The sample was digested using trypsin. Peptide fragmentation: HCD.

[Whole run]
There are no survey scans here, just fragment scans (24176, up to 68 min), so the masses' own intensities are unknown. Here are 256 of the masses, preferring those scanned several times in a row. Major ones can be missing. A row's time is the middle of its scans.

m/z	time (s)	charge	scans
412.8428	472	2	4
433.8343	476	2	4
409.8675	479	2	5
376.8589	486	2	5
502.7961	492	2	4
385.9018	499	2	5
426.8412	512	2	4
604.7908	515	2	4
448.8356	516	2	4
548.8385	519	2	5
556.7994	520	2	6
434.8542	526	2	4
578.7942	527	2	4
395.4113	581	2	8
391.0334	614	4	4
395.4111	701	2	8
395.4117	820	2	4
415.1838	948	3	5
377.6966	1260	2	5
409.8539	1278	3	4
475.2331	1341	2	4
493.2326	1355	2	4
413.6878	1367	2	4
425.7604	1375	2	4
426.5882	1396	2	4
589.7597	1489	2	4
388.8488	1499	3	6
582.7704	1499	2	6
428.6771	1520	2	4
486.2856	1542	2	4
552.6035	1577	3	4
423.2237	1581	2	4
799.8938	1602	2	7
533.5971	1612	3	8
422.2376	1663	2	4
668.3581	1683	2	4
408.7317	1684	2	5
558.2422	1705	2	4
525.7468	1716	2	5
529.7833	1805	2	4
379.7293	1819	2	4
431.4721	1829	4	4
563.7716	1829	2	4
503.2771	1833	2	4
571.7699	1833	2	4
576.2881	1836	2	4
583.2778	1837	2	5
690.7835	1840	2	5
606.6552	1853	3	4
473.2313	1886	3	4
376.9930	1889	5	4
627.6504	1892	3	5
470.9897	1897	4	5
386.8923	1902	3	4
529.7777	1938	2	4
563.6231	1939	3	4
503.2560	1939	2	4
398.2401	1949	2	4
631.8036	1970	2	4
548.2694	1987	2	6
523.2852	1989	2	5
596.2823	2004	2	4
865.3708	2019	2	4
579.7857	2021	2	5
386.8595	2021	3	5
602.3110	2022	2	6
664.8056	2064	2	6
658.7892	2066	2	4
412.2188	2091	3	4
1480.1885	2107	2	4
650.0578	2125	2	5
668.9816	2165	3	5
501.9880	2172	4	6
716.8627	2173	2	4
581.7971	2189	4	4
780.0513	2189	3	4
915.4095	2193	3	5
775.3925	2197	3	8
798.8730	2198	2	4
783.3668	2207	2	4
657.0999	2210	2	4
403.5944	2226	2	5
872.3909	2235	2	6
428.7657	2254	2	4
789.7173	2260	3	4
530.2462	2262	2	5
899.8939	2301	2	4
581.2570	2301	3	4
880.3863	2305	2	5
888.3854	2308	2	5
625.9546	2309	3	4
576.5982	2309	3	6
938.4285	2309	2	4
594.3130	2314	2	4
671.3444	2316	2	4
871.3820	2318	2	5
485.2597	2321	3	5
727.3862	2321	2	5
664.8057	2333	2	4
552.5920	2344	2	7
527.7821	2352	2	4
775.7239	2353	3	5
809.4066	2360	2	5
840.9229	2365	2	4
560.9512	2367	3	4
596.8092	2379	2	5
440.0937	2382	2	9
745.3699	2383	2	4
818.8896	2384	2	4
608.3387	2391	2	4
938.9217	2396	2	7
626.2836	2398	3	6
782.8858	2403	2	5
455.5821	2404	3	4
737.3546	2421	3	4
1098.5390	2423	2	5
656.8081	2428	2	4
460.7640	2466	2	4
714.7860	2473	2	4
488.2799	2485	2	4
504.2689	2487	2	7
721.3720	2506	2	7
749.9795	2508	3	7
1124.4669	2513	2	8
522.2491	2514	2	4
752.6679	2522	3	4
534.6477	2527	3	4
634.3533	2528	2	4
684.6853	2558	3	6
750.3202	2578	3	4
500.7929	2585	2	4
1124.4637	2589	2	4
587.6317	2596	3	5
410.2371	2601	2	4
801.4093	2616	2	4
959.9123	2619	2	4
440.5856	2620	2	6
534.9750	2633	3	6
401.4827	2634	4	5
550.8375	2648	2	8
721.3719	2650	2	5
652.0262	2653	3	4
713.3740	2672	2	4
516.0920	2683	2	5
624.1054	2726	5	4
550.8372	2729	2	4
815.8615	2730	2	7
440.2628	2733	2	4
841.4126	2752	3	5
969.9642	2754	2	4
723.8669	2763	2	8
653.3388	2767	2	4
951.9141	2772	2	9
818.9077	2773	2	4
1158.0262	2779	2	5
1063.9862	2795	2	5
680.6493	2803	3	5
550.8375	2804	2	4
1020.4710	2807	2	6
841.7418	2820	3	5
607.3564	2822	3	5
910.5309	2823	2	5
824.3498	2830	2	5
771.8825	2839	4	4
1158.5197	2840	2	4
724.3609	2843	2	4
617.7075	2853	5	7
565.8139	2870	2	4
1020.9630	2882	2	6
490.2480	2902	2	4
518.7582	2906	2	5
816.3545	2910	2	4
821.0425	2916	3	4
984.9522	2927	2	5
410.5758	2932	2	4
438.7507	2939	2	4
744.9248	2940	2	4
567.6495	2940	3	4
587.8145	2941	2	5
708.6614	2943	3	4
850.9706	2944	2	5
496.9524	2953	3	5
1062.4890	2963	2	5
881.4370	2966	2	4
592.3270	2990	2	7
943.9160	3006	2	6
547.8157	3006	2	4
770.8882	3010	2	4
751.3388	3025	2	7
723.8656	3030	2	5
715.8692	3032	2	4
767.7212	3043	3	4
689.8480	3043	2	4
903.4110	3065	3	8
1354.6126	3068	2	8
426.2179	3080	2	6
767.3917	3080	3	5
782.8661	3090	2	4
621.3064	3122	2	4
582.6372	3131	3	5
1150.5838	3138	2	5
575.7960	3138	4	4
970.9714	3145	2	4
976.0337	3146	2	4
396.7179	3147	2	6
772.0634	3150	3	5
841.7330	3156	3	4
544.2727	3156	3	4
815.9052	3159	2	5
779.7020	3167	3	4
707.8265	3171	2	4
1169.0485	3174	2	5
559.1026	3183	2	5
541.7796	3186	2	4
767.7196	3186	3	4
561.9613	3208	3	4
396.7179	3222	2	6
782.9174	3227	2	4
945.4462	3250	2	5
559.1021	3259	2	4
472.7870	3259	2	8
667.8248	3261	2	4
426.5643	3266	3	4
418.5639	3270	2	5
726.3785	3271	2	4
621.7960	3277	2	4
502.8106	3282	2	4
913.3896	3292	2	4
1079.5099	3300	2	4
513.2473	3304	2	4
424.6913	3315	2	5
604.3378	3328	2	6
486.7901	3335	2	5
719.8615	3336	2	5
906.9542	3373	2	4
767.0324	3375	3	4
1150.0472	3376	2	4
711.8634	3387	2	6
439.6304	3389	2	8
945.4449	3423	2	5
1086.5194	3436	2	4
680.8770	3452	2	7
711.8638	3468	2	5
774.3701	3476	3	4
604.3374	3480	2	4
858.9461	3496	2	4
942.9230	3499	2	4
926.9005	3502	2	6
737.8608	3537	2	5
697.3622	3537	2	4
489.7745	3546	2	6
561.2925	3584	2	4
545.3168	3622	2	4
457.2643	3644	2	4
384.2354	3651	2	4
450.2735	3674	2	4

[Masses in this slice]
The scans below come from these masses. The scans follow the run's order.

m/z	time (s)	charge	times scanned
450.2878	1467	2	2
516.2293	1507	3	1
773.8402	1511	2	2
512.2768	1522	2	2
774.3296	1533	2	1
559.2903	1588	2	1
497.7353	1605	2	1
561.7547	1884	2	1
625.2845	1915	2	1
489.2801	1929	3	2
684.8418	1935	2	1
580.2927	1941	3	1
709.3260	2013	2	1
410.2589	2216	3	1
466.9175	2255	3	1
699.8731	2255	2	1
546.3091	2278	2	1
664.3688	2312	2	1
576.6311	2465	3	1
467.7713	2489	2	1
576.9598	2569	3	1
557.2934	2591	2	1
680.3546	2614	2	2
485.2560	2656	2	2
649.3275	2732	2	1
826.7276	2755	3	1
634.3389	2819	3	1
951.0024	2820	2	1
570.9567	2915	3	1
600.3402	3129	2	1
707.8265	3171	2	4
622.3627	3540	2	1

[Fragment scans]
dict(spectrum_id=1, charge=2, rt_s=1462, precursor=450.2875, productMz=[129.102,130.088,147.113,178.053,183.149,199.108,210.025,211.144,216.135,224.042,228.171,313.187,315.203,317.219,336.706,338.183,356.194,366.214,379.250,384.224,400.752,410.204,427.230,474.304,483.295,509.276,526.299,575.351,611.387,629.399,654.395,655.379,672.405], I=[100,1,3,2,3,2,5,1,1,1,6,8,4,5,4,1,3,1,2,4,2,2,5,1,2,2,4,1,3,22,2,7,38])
Best hit: VKPTR[Deamidated]AVK
Certainty: good
Explained peaks: y1-H2O 129.102; y1-NH3 130.088; y1 147.113; b2-NH3 211.144; b2 228.171; y3 317.219; y6²⁺ 336.706; internal-PTR[Deamidated]-H2O 338.183; internal-PTR[Deamidated] 356.194; y7²⁺ 400.752; internal-PTR[Deamidated]A 427.230; y4 474.304; internal-PTR[Deamidated]AV 526.299; y5 575.351; b6 654.395; y6-NH3 655.379; y6 672.405

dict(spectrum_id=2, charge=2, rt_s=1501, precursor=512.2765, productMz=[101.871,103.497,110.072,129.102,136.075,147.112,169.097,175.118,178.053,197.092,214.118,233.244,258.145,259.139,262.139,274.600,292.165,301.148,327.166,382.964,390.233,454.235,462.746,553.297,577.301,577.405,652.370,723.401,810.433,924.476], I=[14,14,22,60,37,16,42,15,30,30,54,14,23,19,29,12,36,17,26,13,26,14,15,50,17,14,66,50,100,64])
Best hit: VNSAVYKDK
Certainty: firm
Explained peaks: y1-H2O 129.102; Imm-Y 136.075; y1 147.112; b2-NH3 197.092; b2 214.118; internal-SAV 258.145; y2 262.139; internal-YK 292.165; b3 301.148; y3 390.233; y8²⁺ 462.746; y4 553.297; y5 652.370; y6 723.401; y7 810.433; y8 924.476

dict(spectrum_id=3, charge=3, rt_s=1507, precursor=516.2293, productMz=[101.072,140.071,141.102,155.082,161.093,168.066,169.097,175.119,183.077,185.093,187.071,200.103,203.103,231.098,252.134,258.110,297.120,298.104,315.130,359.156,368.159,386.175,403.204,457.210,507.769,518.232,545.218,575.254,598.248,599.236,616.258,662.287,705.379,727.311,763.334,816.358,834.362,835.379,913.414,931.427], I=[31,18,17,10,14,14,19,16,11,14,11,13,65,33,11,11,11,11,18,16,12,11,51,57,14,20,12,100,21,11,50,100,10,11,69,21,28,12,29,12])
Best hit: TEQADAPATSGDNNR
Certainty: firm
Explained peaks: Imm-Q 101.072; internal-AP-CO 141.102; internal-AP 169.097; y1 175.119; internal-AD 187.071; internal-QA 200.103; a2 203.103; b2 231.098; internal-EQ 258.110; internal-QAD 315.130; b3 359.156; y3-NH3 386.175; y3 403.204; y9-H2O²⁺ 457.210; y4 518.232; b5 545.218; y5 575.254; b6-H2O 598.248; b6-NH3 599.236; b6 616.258; y6 662.287; y7 763.334; y8-H2O 816.358; y9-H2O 913.414; y9 931.427

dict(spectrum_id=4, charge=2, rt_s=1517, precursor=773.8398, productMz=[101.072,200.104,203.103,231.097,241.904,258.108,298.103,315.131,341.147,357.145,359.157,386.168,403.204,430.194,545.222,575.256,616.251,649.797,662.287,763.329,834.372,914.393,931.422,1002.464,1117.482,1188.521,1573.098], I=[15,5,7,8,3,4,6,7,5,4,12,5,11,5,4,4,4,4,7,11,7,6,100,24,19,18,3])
Same neutral mass as scan 3, in a different charge state and at about the same time. The peaks in common include scan 3's b3, b5, b6, y3, y5, y6, y7 and y9.
Best hit: TEQADAPATSGDNNR
Certainty: firm
Explained peaks: Imm-Q 101.072; internal-QA 200.104; a2 203.103; b2 231.097; internal-EQ 258.108; internal-QAD 315.131; b3-H2O 341.147; b3 359.157; internal-QADA 386.168; y3 403.204; b4 430.194; b5 545.222; y5 575.256; b6 616.251; y13-H2O²⁺ 649.797; y6 662.287; y7 763.329; y8 834.372; y9-NH3 914.393; y9 931.422; y10 1002.464; y11 1117.482; y12 1188.521

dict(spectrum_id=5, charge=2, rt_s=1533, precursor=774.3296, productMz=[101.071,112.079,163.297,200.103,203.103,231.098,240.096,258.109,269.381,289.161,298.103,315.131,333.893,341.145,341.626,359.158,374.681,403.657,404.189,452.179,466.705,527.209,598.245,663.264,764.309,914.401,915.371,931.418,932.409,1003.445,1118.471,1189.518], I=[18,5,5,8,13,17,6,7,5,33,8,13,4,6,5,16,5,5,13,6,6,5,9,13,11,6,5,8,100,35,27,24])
Against scan 3, the neutral mass is about 0.98 Da heavier. The peaks in common include scan 3's b2 and b3. Moved by the same mass: scan 3's y3 to 404.189, y6 to 663.264, y7 to 764.309, y9 to 932.409.
Best hit: TEQADAPATSGDN[Deamidated]NR
Certainty: good
Explained peaks: Imm-Q 101.071; internal-QA 200.103; a2 203.103; b2 231.098; internal-EQ-H2O 240.096; internal-EQ 258.109; y2 289.161; internal-QAD 315.131; b3-H2O 341.145; b3 359.158; y3 404.189; y9²⁺ 466.705; b5-H2O 527.209; b6-H2O 598.245; y6 663.264; y7 764.309; y9-H2O 914.401; y9-NH3 915.371; y9 932.409; y10 1003.445; y11 1118.471; y12 1189.518

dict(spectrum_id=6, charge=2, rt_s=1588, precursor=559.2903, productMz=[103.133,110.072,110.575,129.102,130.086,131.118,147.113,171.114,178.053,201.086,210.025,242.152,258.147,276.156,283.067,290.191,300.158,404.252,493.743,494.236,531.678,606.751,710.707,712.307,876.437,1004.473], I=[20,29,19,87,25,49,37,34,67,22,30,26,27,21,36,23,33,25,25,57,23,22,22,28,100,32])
Best hit: IQEDIDKEK
Certainty: good
Explained peaks: y1-H2O 129.102; y1-NH3 130.086; y1 147.113; b2 242.152; y2-H2O 258.147; y2 276.156; y3 404.252; y8-H2O²⁺ 493.743; y8-NH3²⁺ 494.236; y7 876.437

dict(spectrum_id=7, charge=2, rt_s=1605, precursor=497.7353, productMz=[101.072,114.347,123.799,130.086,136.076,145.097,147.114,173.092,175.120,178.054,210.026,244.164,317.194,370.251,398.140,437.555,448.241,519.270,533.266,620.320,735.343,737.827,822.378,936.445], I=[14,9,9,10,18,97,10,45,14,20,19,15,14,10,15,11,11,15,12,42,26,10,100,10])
Best hit: TASDTAMAAR
Certainty: firm
Explained peaks: a2 145.097; b2 173.092; y1 175.120; y3 317.194; y4 448.241; y5 519.270; y6 620.320; y7 735.343; y8 822.378

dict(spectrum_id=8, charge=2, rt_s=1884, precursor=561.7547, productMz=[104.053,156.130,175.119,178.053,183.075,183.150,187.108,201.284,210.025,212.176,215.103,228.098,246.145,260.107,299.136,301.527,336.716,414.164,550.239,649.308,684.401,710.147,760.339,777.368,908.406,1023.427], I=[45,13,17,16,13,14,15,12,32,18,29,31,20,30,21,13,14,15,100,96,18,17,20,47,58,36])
Best hit: VDMQVSQC[Carbamidomethyl]R
Certainty: firm
Explained peaks: Imm-M 104.053; y1 175.119; a2 187.108; b2 215.103; internal-MQ 260.107; y4 550.239; y5 649.308; y6-NH3 760.339; y6 777.368; y7 908.406; y8 1023.427

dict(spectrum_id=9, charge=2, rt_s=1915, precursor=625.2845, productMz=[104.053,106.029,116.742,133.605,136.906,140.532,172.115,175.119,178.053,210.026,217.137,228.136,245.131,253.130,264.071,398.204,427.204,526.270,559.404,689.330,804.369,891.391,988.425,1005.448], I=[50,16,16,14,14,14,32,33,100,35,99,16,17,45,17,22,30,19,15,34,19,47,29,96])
Best hit: MLNSDYVHDR
Certainty: firm
Explained peaks: Imm-M 104.053; y1 175.119; a2 217.137; internal-LN 228.136; b2 245.131; y3 427.204; y4 526.270; y5 689.330; y6 804.369; y7 891.391; y8-NH3 988.425; y8 1005.448

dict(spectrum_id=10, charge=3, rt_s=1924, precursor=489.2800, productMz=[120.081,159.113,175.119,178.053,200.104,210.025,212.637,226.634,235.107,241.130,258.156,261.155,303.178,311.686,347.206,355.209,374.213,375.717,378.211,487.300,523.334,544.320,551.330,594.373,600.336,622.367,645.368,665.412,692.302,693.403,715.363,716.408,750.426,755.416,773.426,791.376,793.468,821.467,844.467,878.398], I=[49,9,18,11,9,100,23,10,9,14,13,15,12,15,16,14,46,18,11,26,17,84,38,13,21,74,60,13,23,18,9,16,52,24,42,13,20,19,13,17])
Best hit: TRPPVAAGATGLAQR
Certainty: firm
Explained peaks: y1 175.119; internal-AQ 200.104; b4²⁺ 226.634; b2-NH3 241.130; b2 258.156; y2 303.178; b6²⁺ 311.686; b7²⁺ 347.206; b3 355.209; y3 374.213; b8²⁺ 375.717; y8-H2O²⁺ 378.211; y4 487.300; a5 523.334; y5 544.320; b5 551.330; a6 594.373; b6 622.367; y6 645.368; a7 665.412; b7 693.403; y7 716.408; b8 750.426; y8-H2O 755.416; y8 773.426; a9 793.468; b9 821.467; y9 844.467

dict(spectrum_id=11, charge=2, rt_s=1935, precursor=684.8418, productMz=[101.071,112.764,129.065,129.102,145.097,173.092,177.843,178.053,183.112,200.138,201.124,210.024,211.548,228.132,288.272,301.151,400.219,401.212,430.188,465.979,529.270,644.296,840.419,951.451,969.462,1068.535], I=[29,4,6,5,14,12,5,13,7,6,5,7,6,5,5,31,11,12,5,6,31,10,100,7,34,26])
Best hit: TAQVEPVDGAPER
Certainty: firm
Explained peaks: Imm-Q 101.071; internal-GA 129.065; a2 145.097; b2 173.092; b3 301.151; b4 400.219; y3 401.212; b5 529.270; y6 644.296; b8 840.419; b10-NH3 951.451; y9 969.462; y10 1068.535

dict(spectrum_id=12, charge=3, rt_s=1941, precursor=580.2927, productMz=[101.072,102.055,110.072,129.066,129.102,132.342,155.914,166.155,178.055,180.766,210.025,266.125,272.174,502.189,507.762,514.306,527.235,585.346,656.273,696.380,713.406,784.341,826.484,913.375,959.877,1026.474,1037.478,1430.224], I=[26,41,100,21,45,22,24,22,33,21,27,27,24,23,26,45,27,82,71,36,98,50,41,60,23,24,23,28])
Best hit: HQNFEQELQANKPR
Certainty: firm
Explained peaks: Imm-Q 101.072; Imm-E 102.055; Imm-H 110.072; b2 266.125; y2 272.174; y4 514.306; b4 527.235; y5 585.346; b5 656.273; y6-NH3 696.380; y6 713.406; b6 784.341; y7 826.484; b7 913.375; b8 1026.474

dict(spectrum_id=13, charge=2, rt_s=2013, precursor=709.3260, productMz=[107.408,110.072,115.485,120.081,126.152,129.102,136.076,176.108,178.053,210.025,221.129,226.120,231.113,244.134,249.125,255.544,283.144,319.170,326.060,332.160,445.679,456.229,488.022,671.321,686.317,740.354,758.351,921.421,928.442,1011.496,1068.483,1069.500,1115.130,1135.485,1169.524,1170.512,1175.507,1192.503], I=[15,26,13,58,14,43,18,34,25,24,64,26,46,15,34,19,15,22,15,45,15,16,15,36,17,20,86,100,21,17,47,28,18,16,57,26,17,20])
Best hit: FTTFYSSQHSGR
Certainty: firm
Explained peaks: Imm-H 110.072; Imm-F 120.081; Imm-Y 136.076; a2 221.129; b2-H2O 231.113; b2 249.125; y3 319.170; b3-H2O 332.160; y4 456.229; y6 671.321; y7-H2O 740.354; y7 758.351; y8 921.421; y9 1068.483; y10 1169.524

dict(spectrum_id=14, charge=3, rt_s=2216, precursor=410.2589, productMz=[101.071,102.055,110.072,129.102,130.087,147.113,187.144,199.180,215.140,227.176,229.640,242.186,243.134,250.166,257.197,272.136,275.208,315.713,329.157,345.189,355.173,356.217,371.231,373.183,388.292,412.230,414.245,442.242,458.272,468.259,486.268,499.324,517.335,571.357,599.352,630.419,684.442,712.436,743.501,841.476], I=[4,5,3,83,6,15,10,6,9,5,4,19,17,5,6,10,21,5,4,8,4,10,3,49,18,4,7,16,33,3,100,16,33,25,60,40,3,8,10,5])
Best hit: LRSELKELLK
Certainty: fair
Explained peaks: Imm-E 102.055; y1-H2O 129.102; y1-NH3 130.087; y1 147.113; y3²⁺ 187.144; y2-H2O 242.186; y5²⁺ 315.713; internal-RSE-H2O 355.173; internal-ELL 356.217; internal-ELK 371.231; internal-RSE 373.183; a4 458.272; b4-H2O 468.259; b4 486.268; a5 571.357; b5 599.352; y5 630.419; y6 743.501

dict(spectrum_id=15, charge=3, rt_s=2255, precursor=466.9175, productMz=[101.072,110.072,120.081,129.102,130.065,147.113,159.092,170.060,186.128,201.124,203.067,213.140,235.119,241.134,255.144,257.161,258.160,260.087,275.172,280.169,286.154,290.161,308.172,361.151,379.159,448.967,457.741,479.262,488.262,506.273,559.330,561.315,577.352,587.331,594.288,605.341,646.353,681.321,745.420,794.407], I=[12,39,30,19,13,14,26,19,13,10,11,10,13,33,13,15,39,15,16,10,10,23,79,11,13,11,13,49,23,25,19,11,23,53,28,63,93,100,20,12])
Best hit: GIHPTVISDGFQK
Certainty: firm
Explained peaks: Imm-Q 101.072; Imm-H 110.072; Imm-F 120.081; y1-H2O 129.102; y1 147.113; internal-TV 201.124; internal-SD 203.067; internal-HP 235.119; y2-H2O 257.161; internal-SDG 260.087; y2 275.172; b3-H2O 290.161; b3 308.172; y4 479.262; b5-H2O 488.262; b5 506.273; b6-H2O 587.331; y5 594.288; b6 605.341; y6 681.321; y7 794.407

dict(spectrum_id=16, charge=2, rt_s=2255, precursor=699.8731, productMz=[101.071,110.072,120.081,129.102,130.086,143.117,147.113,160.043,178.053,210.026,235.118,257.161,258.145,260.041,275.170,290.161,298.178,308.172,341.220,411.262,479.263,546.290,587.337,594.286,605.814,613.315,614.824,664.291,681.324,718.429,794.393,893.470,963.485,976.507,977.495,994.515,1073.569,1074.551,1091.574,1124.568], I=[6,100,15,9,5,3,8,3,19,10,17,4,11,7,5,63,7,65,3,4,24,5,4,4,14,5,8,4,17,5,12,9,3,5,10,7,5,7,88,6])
The same neutral mass as scan 15, at another charge and at about the same time. Shared peaks include scan 15's b3, y1, y2, y4, y5, y6 and y7.
Best hit: GIHPTVISDGFQK
Certainty: firm
Explained peaks: Imm-Q 101.071; Imm-H 110.072; Imm-F 120.081; y1-H2O 129.102; y1-NH3 130.086; a2 143.117; y1 147.113; internal-HP 235.118; y2-H2O 257.161; y2-NH3 258.145; y2 275.170; b3-H2O 290.161; internal-PTV 298.178; b3 308.172; internal-PTVI 411.262; y4 479.263; y10²⁺ 546.290; b6-H2O 587.337; y5 594.286; y11-H2O²⁺ 605.814; internal-PTVISD 613.315; y11²⁺ 614.824; y6-NH3 664.291; y6 681.324; b7 718.429; y7 794.393; y8 893.470; y9-H2O 976.507; b10 977.495; y9 994.515; y10-H2O 1073.569; y10-NH3 1074.551; y10 1091.574; b11 1124.568

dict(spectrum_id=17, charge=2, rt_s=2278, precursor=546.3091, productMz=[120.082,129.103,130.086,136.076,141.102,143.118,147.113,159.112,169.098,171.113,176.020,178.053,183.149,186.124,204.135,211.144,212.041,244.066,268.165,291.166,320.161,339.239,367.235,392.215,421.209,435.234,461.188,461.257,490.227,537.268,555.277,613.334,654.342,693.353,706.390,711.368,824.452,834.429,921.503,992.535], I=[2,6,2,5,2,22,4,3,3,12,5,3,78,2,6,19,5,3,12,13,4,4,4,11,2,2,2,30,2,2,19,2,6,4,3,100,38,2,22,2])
Best hit: VAPIGVYTSGK
Certainty: firm
Explained peaks: y1-H2O 129.103; y1-NH3 130.086; Imm-Y 136.076; internal-AP-CO 141.102; a2 143.118; y1 147.113; internal-AP 169.098; b2 171.113; internal-PI-CO 183.149; y2-H2O 186.124; y2 204.135; internal-PI 211.144; b3 268.165; y3 291.166; internal-GVY 320.161; internal-PIGV 367.235; y4 392.215; internal-GVYT 421.209; y9²⁺ 461.257; y5-H2O 537.268; y5 555.277; y6 654.342; y7-H2O 693.353; y7 711.368; y8 824.452; y9 921.503; y10 992.535

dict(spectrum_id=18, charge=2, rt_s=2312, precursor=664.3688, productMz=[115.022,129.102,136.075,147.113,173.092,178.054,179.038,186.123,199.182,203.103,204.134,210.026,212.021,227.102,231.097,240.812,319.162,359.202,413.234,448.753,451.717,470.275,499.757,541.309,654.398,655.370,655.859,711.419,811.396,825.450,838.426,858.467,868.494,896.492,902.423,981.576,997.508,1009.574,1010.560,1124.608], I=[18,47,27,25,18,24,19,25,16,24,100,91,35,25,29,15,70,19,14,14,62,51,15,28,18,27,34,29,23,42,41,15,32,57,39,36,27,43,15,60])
Best hit: RVVDALGNAIDGK
Certainty: firm
Explained peaks: y1-H2O 129.102; y1 147.113; y2-H2O 186.123; y2 204.134; y3 319.162; b8²⁺ 413.234; b9²⁺ 448.753; b4 470.275; b5 541.309; b6 654.398; parent-H2O²⁺ 655.370; parent-NH3²⁺ 655.859; b7 711.419; b8 825.450; y9 858.467; a9 868.494; b9 896.492; b10 1009.574; b11 1124.608

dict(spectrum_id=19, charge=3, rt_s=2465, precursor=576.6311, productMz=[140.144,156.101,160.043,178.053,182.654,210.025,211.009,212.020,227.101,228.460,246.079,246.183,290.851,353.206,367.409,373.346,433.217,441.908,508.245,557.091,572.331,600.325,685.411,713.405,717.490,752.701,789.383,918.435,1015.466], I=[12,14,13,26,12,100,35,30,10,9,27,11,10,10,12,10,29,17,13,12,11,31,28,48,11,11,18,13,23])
Best hit: QRFPALPEENIGNSR
Certainty: good
Explained peaks: y4 433.217; y9²⁺ 508.245; a5 572.331; b5 600.325; a6 685.411; b6 713.405; y7 789.383; y8 918.435; y9 1015.466

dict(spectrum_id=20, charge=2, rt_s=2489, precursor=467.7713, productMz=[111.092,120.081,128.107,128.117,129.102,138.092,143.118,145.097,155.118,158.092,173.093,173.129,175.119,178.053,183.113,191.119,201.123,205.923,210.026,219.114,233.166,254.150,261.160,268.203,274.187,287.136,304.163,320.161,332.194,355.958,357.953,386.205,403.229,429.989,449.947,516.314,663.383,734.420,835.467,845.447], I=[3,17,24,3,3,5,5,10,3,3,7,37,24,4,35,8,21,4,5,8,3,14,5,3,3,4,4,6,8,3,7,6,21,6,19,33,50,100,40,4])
Best hit: VTAFIVER
Certainty: firm
Explained peaks: Imm-F 120.081; internal-TA-CO 145.097; y1-NH3 158.092; internal-TA 173.093; a2 173.129; y1 175.119; b2-H2O 183.113; internal-AF-CO 191.119; b2 201.123; internal-AF 219.114; internal-FI-CO 233.166; b3-H2O 254.150; internal-FI 261.160; y2-NH3 287.136; y2 304.163; internal-TAF 320.161; y5²⁺ 332.194; y3-NH3 386.205; y3 403.229; y4 516.314; y5 663.383; y6 734.420; y7 835.467

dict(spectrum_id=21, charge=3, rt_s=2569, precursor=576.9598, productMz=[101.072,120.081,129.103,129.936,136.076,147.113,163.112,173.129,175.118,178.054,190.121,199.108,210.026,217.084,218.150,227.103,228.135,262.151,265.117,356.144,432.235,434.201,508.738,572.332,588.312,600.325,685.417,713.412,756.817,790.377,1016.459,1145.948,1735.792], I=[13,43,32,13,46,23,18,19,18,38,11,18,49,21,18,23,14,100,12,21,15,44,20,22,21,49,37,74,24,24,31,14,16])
Against scan 19, the neutral mass is about 0.99 Da heavier. Recurring here: scan 19's b5 and b6. Shifted by that mass, divided by the ion's charge: that scan's y4 to 434.201, y7 to 790.377, y9 to 1016.459, y9²⁺ to 508.738.
Best hit: QRFPALPEENIGN[Deamidated]SR
Certainty: firm
Explained peaks: a1 101.072; Imm-F 120.081; y1 175.118; internal-PE-CO 199.108; internal-PE 227.103; internal-NI 228.135; y2 262.151; internal-PEE 356.144; b3 432.235; y4 434.201; y9²⁺ 508.738; a5 572.332; b5 600.325; a6 685.417; b6 713.412; y7 790.377; y9 1016.459

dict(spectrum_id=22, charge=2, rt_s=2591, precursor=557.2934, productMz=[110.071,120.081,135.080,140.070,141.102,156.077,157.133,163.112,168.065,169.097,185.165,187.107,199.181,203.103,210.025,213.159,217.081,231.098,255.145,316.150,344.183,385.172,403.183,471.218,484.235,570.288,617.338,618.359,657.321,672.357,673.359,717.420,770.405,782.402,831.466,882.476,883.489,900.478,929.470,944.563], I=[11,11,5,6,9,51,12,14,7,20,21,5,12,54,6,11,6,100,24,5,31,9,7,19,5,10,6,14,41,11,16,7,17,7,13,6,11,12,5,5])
Best hit: TELISVSEVH
Certainty: firm
Explained peaks: Imm-H 110.071; y1 156.077; internal-SV-H2O 169.097; internal-SV 187.107; a2 203.103; internal-SE 217.081; b2 231.098; y2 255.145; internal-VSE 316.150; b3 344.183; internal-SVSE 403.183; y4 471.218; y5 570.288; y6 657.321; y7 770.405; y8 883.489

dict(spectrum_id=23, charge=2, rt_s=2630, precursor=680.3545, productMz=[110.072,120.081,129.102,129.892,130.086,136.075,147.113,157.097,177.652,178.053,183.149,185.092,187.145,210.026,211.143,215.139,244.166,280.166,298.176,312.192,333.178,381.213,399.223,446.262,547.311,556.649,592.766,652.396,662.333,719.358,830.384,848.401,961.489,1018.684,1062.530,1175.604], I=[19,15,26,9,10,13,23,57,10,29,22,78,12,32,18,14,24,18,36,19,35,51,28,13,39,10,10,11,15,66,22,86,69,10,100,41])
Best hit: SPLTIEGDTLGEK
Certainty: firm
Explained peaks: y1-H2O 129.102; y1-NH3 130.086; y1 147.113; a2 157.097; internal-PL-CO 183.149; b2 185.092; internal-LT-CO 187.145; internal-PL 211.143; internal-LT 215.139; b3-H2O 280.166; b3 298.176; internal-PLT 312.192; y3 333.178; b4-H2O 381.213; b4 399.223; y4 446.262; y5 547.311; y6 662.333; y7 719.358; y8-H2O 830.384; y8 848.401; y9 961.489; y10 1062.530; y11 1175.604

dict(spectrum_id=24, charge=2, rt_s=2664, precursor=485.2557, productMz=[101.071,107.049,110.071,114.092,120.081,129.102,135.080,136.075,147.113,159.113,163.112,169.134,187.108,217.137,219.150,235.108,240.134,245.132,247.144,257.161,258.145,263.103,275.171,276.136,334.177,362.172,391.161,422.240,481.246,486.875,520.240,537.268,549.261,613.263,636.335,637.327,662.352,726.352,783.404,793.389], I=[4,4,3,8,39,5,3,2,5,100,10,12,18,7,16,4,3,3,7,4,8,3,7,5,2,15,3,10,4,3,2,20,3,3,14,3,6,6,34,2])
Best hit: SVFVDFQK
Certainty: firm
Explained peaks: Imm-Q 101.071; Imm-F 120.081; y1-H2O 129.102; y1 147.113; a2 159.113; b2 187.108; internal-VF-CO 219.150; internal-DF-CO 235.108; internal-VF 247.144; y2-H2O 257.161; y2-NH3 258.145; internal-DF 263.103; y2 275.171; internal-FQ 276.136; b3 334.177; internal-FVD 362.172; internal-DFQ 391.161; y3 422.240; y4-NH3 520.240; y4 537.268; y5 636.335; y6 783.404

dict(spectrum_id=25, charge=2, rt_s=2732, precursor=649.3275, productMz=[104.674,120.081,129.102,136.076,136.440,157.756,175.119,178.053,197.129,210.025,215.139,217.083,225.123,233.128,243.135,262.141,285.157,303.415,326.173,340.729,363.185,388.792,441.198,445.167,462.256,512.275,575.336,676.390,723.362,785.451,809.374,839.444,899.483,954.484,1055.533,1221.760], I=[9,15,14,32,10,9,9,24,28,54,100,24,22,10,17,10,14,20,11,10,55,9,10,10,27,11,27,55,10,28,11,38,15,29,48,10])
Best hit: ELTDYTLVTDK
Certainty: firm
Explained peaks: y1-H2O 129.102; Imm-Y 136.076; a2 215.139; internal-TD 217.083; b2-H2O 225.123; b2 243.135; y2 262.141; b3-H2O 326.173; y3 363.185; b4-H2O 441.198; y4 462.256; y5 575.336; y6 676.390; y7 839.444; y8 954.484; y9 1055.533

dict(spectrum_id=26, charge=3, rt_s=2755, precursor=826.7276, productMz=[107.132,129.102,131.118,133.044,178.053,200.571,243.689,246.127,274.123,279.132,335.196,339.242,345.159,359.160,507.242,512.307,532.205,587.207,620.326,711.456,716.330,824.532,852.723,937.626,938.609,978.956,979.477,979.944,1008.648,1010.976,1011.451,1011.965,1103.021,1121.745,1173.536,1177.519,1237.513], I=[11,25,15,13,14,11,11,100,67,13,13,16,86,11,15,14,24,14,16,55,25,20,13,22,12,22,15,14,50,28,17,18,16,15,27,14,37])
Best hit: C[Carbamidomethyl]LALATADSPLKPEEM[Oxidation]DLGDSTK
Certainty: good
Explained peaks: y1-H2O 129.102; a1 133.044; a2 246.127; b2 274.123; y3 335.196; internal-PLK 339.242; b3 345.159; y5 507.242; y6 620.326; y19²⁺ 1010.976; y11-CH4SO 1173.536
Probable second peptide in the scan: IC[Carbamidomethyl]EEIAIIPTKPLR/2 at m/z 826.97, with b4 532.205; y6 711.456; b6 716.330; y7 824.532; y8 937.626; y10 1121.745

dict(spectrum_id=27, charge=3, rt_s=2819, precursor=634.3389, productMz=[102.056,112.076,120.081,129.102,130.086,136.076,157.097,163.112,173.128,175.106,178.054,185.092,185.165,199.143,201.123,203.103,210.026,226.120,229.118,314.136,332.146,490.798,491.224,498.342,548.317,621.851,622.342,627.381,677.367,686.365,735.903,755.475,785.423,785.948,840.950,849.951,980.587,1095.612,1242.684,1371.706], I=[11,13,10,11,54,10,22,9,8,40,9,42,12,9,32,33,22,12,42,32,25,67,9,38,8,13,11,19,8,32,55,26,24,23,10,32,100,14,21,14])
Best hit: TTEVVEFDPQKEPLLR
Certainty: firm
Explained peaks: Imm-E 102.056; Imm-F 120.081; a2 175.106; b2-H2O 185.092; internal-VV 199.143; internal-EV-CO 201.123; b2 203.103; internal-PQ 226.120; internal-EV 229.118; b3-H2O 314.136; b3 332.146; y8²⁺ 490.798; y4 498.342; y9²⁺ 548.317; y10²⁺ 621.851; y5 627.381; y11-H2O²⁺ 677.367; y11²⁺ 686.365; y12²⁺ 735.903; y6 755.475; y13²⁺ 785.423; y14-H2O²⁺ 840.950; y14²⁺ 849.951; y8 980.587; y9 1095.612; y10 1242.684; y11 1371.706

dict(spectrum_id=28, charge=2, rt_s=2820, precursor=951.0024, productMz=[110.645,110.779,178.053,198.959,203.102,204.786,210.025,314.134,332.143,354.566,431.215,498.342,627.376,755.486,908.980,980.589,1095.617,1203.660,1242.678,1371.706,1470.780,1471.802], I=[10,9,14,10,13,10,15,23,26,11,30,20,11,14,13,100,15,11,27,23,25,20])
Same neutral mass as scan 27, in a different charge state and at about the same time. Shared peaks include that scan's b3, y4, y5, y6, y8, y9, y10 and y11.
Best hit: TTEVVEFDPQKEPLLR
Certainty: firm
Explained peaks: b2 203.102; b3-H2O 314.134; b3 332.143; b4 431.215; y4 498.342; y5 627.376; y6 755.486; y8 980.589; y9 1095.617; y10 1242.678; y11 1371.706; y12 1470.780

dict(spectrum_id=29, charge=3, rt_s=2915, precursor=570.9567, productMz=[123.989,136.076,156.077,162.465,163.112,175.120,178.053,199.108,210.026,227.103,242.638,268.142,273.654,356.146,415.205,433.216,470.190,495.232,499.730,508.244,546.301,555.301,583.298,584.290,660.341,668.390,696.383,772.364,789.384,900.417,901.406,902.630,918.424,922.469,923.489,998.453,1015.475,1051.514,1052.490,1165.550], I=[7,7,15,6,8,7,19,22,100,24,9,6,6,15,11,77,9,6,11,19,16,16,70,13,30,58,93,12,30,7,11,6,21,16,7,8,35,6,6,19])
Against scan 19, this peptide measures about 17.02 Da lighter. The peaks in common include scan 19's y4, y7, y8, y9 and y9²⁺. Shifted by that mass: that scan's b5 to 583.298, b6 to 696.383.
Best hit: [Gln->pyro-Glu]-QRFPALPEENIGNSR
Certainty: firm
Explained peaks: y1 175.120; internal-PE-CO 199.108; internal-PE 227.103; b2 268.142; y5²⁺ 273.654; internal-PEE 356.146; b3 415.205; y4 433.216; internal-PEEN 470.190; b4-NH3 495.232; y9-NH3²⁺ 499.730; y9²⁺ 508.244; y5 546.301; a5 555.301; b5 583.298; y6 660.341; a6 668.390; b6 696.383; y7-NH3 772.364; y7 789.384; y8-H2O 900.417; y8-NH3 901.406; y8 918.424; b8 922.469; y9-NH3 998.453; y9 1015.475; b9 1051.514; b10 1165.550

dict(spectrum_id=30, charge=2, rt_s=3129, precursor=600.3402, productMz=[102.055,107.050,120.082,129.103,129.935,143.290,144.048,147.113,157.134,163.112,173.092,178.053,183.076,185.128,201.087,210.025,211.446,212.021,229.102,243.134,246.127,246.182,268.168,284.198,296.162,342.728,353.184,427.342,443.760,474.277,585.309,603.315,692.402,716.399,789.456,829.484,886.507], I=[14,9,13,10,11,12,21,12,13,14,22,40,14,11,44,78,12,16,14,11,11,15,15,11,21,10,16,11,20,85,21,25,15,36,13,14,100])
Best hit: EAIGLLEPMVK
Certainty: firm
Explained peaks: a1 102.055; y1-H2O 129.103; y1 147.113; internal-AI-CO 157.134; a2 173.092; b2-H2O 183.076; internal-AI 185.128; b2 201.087; internal-PM 229.102; internal-LE 243.134; y2 246.182; internal-IGL 284.198; b3-H2O 296.162; b4-H2O 353.184; y8²⁺ 443.760; y4 474.277; y5-H2O 585.309; y5 603.315; y6 716.399; y7 829.484; y8 886.507

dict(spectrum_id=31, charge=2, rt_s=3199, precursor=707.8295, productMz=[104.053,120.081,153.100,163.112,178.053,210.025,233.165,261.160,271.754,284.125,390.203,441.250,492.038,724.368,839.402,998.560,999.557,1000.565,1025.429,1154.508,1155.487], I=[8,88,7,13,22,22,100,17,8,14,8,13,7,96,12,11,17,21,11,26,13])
Best hit: FIEADDPGEFFK
Certainty: good
Explained peaks: Imm-F 120.081; a2 233.165; b2 261.160; internal-PGE 284.125; b3 390.203; y3 441.250; y6 724.368; y7 839.402; y10 1154.508

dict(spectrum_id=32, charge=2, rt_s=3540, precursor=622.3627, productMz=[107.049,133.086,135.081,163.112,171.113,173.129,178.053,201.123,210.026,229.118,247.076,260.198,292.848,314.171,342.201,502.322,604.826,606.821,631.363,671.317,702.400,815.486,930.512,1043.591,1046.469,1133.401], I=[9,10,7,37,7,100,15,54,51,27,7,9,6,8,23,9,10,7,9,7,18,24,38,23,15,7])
Best hit: SLLDLAELEIK
Certainty: firm
Explained peaks: a2 173.129; b2 201.123; internal-LD 229.118; y2 260.198; internal-LAE 314.171; internal-LLD 342.201; y4 502.322; y5 631.363; y6 702.400; y7 815.486; y8 930.512; y9 1043.591

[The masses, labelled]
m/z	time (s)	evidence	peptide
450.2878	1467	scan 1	VKPTR[Deamidated]AVK
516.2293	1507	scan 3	TEQADAPATSGDNNR
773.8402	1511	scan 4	TEQADAPATSGDNNR
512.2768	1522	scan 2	VNSAVYKDK
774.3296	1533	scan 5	TEQADAPATSGDN[Deamidated]NR
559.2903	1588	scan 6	IQEDIDKEK
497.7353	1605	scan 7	TASDTAMAAR
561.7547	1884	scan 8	VDMQVSQC[Carbamidomethyl]R
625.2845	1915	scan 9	MLNSDYVHDR
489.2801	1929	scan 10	TRPPVAAGATGLAQR
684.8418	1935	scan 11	TAQVEPVDGAPER
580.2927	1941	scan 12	HQNFEQELQANKPR
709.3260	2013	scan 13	FTTFYSSQHSGR
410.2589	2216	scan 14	LRSELKELLK (uncertain)
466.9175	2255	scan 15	GIHPTVISDGFQK
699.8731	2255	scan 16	GIHPTVISDGFQK
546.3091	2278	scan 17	VAPIGVYTSGK
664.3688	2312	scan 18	RVVDALGNAIDGK
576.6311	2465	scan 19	QRFPALPEENIGNSR
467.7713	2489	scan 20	VTAFIVER
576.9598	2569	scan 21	QRFPALPEENIGN[Deamidated]SR
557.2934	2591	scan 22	TELISVSEVH
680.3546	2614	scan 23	SPLTIEGDTLGEK
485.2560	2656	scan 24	SVFVDFQK
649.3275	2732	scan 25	ELTDYTLVTDK
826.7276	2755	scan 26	C[Carbamidomethyl]LALATADSPLKPEEM[Oxidation]DLGDSTK
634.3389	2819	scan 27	TTEVVEFDPQKEPLLR
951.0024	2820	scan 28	TTEVVEFDPQKEPLLR
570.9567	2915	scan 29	[Gln->pyro-Glu]-QRFPALPEENIGNSR
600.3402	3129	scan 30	EAIGLLEPMVK
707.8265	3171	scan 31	FIEADDPGEFFK
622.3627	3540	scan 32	SLLDLAELEIK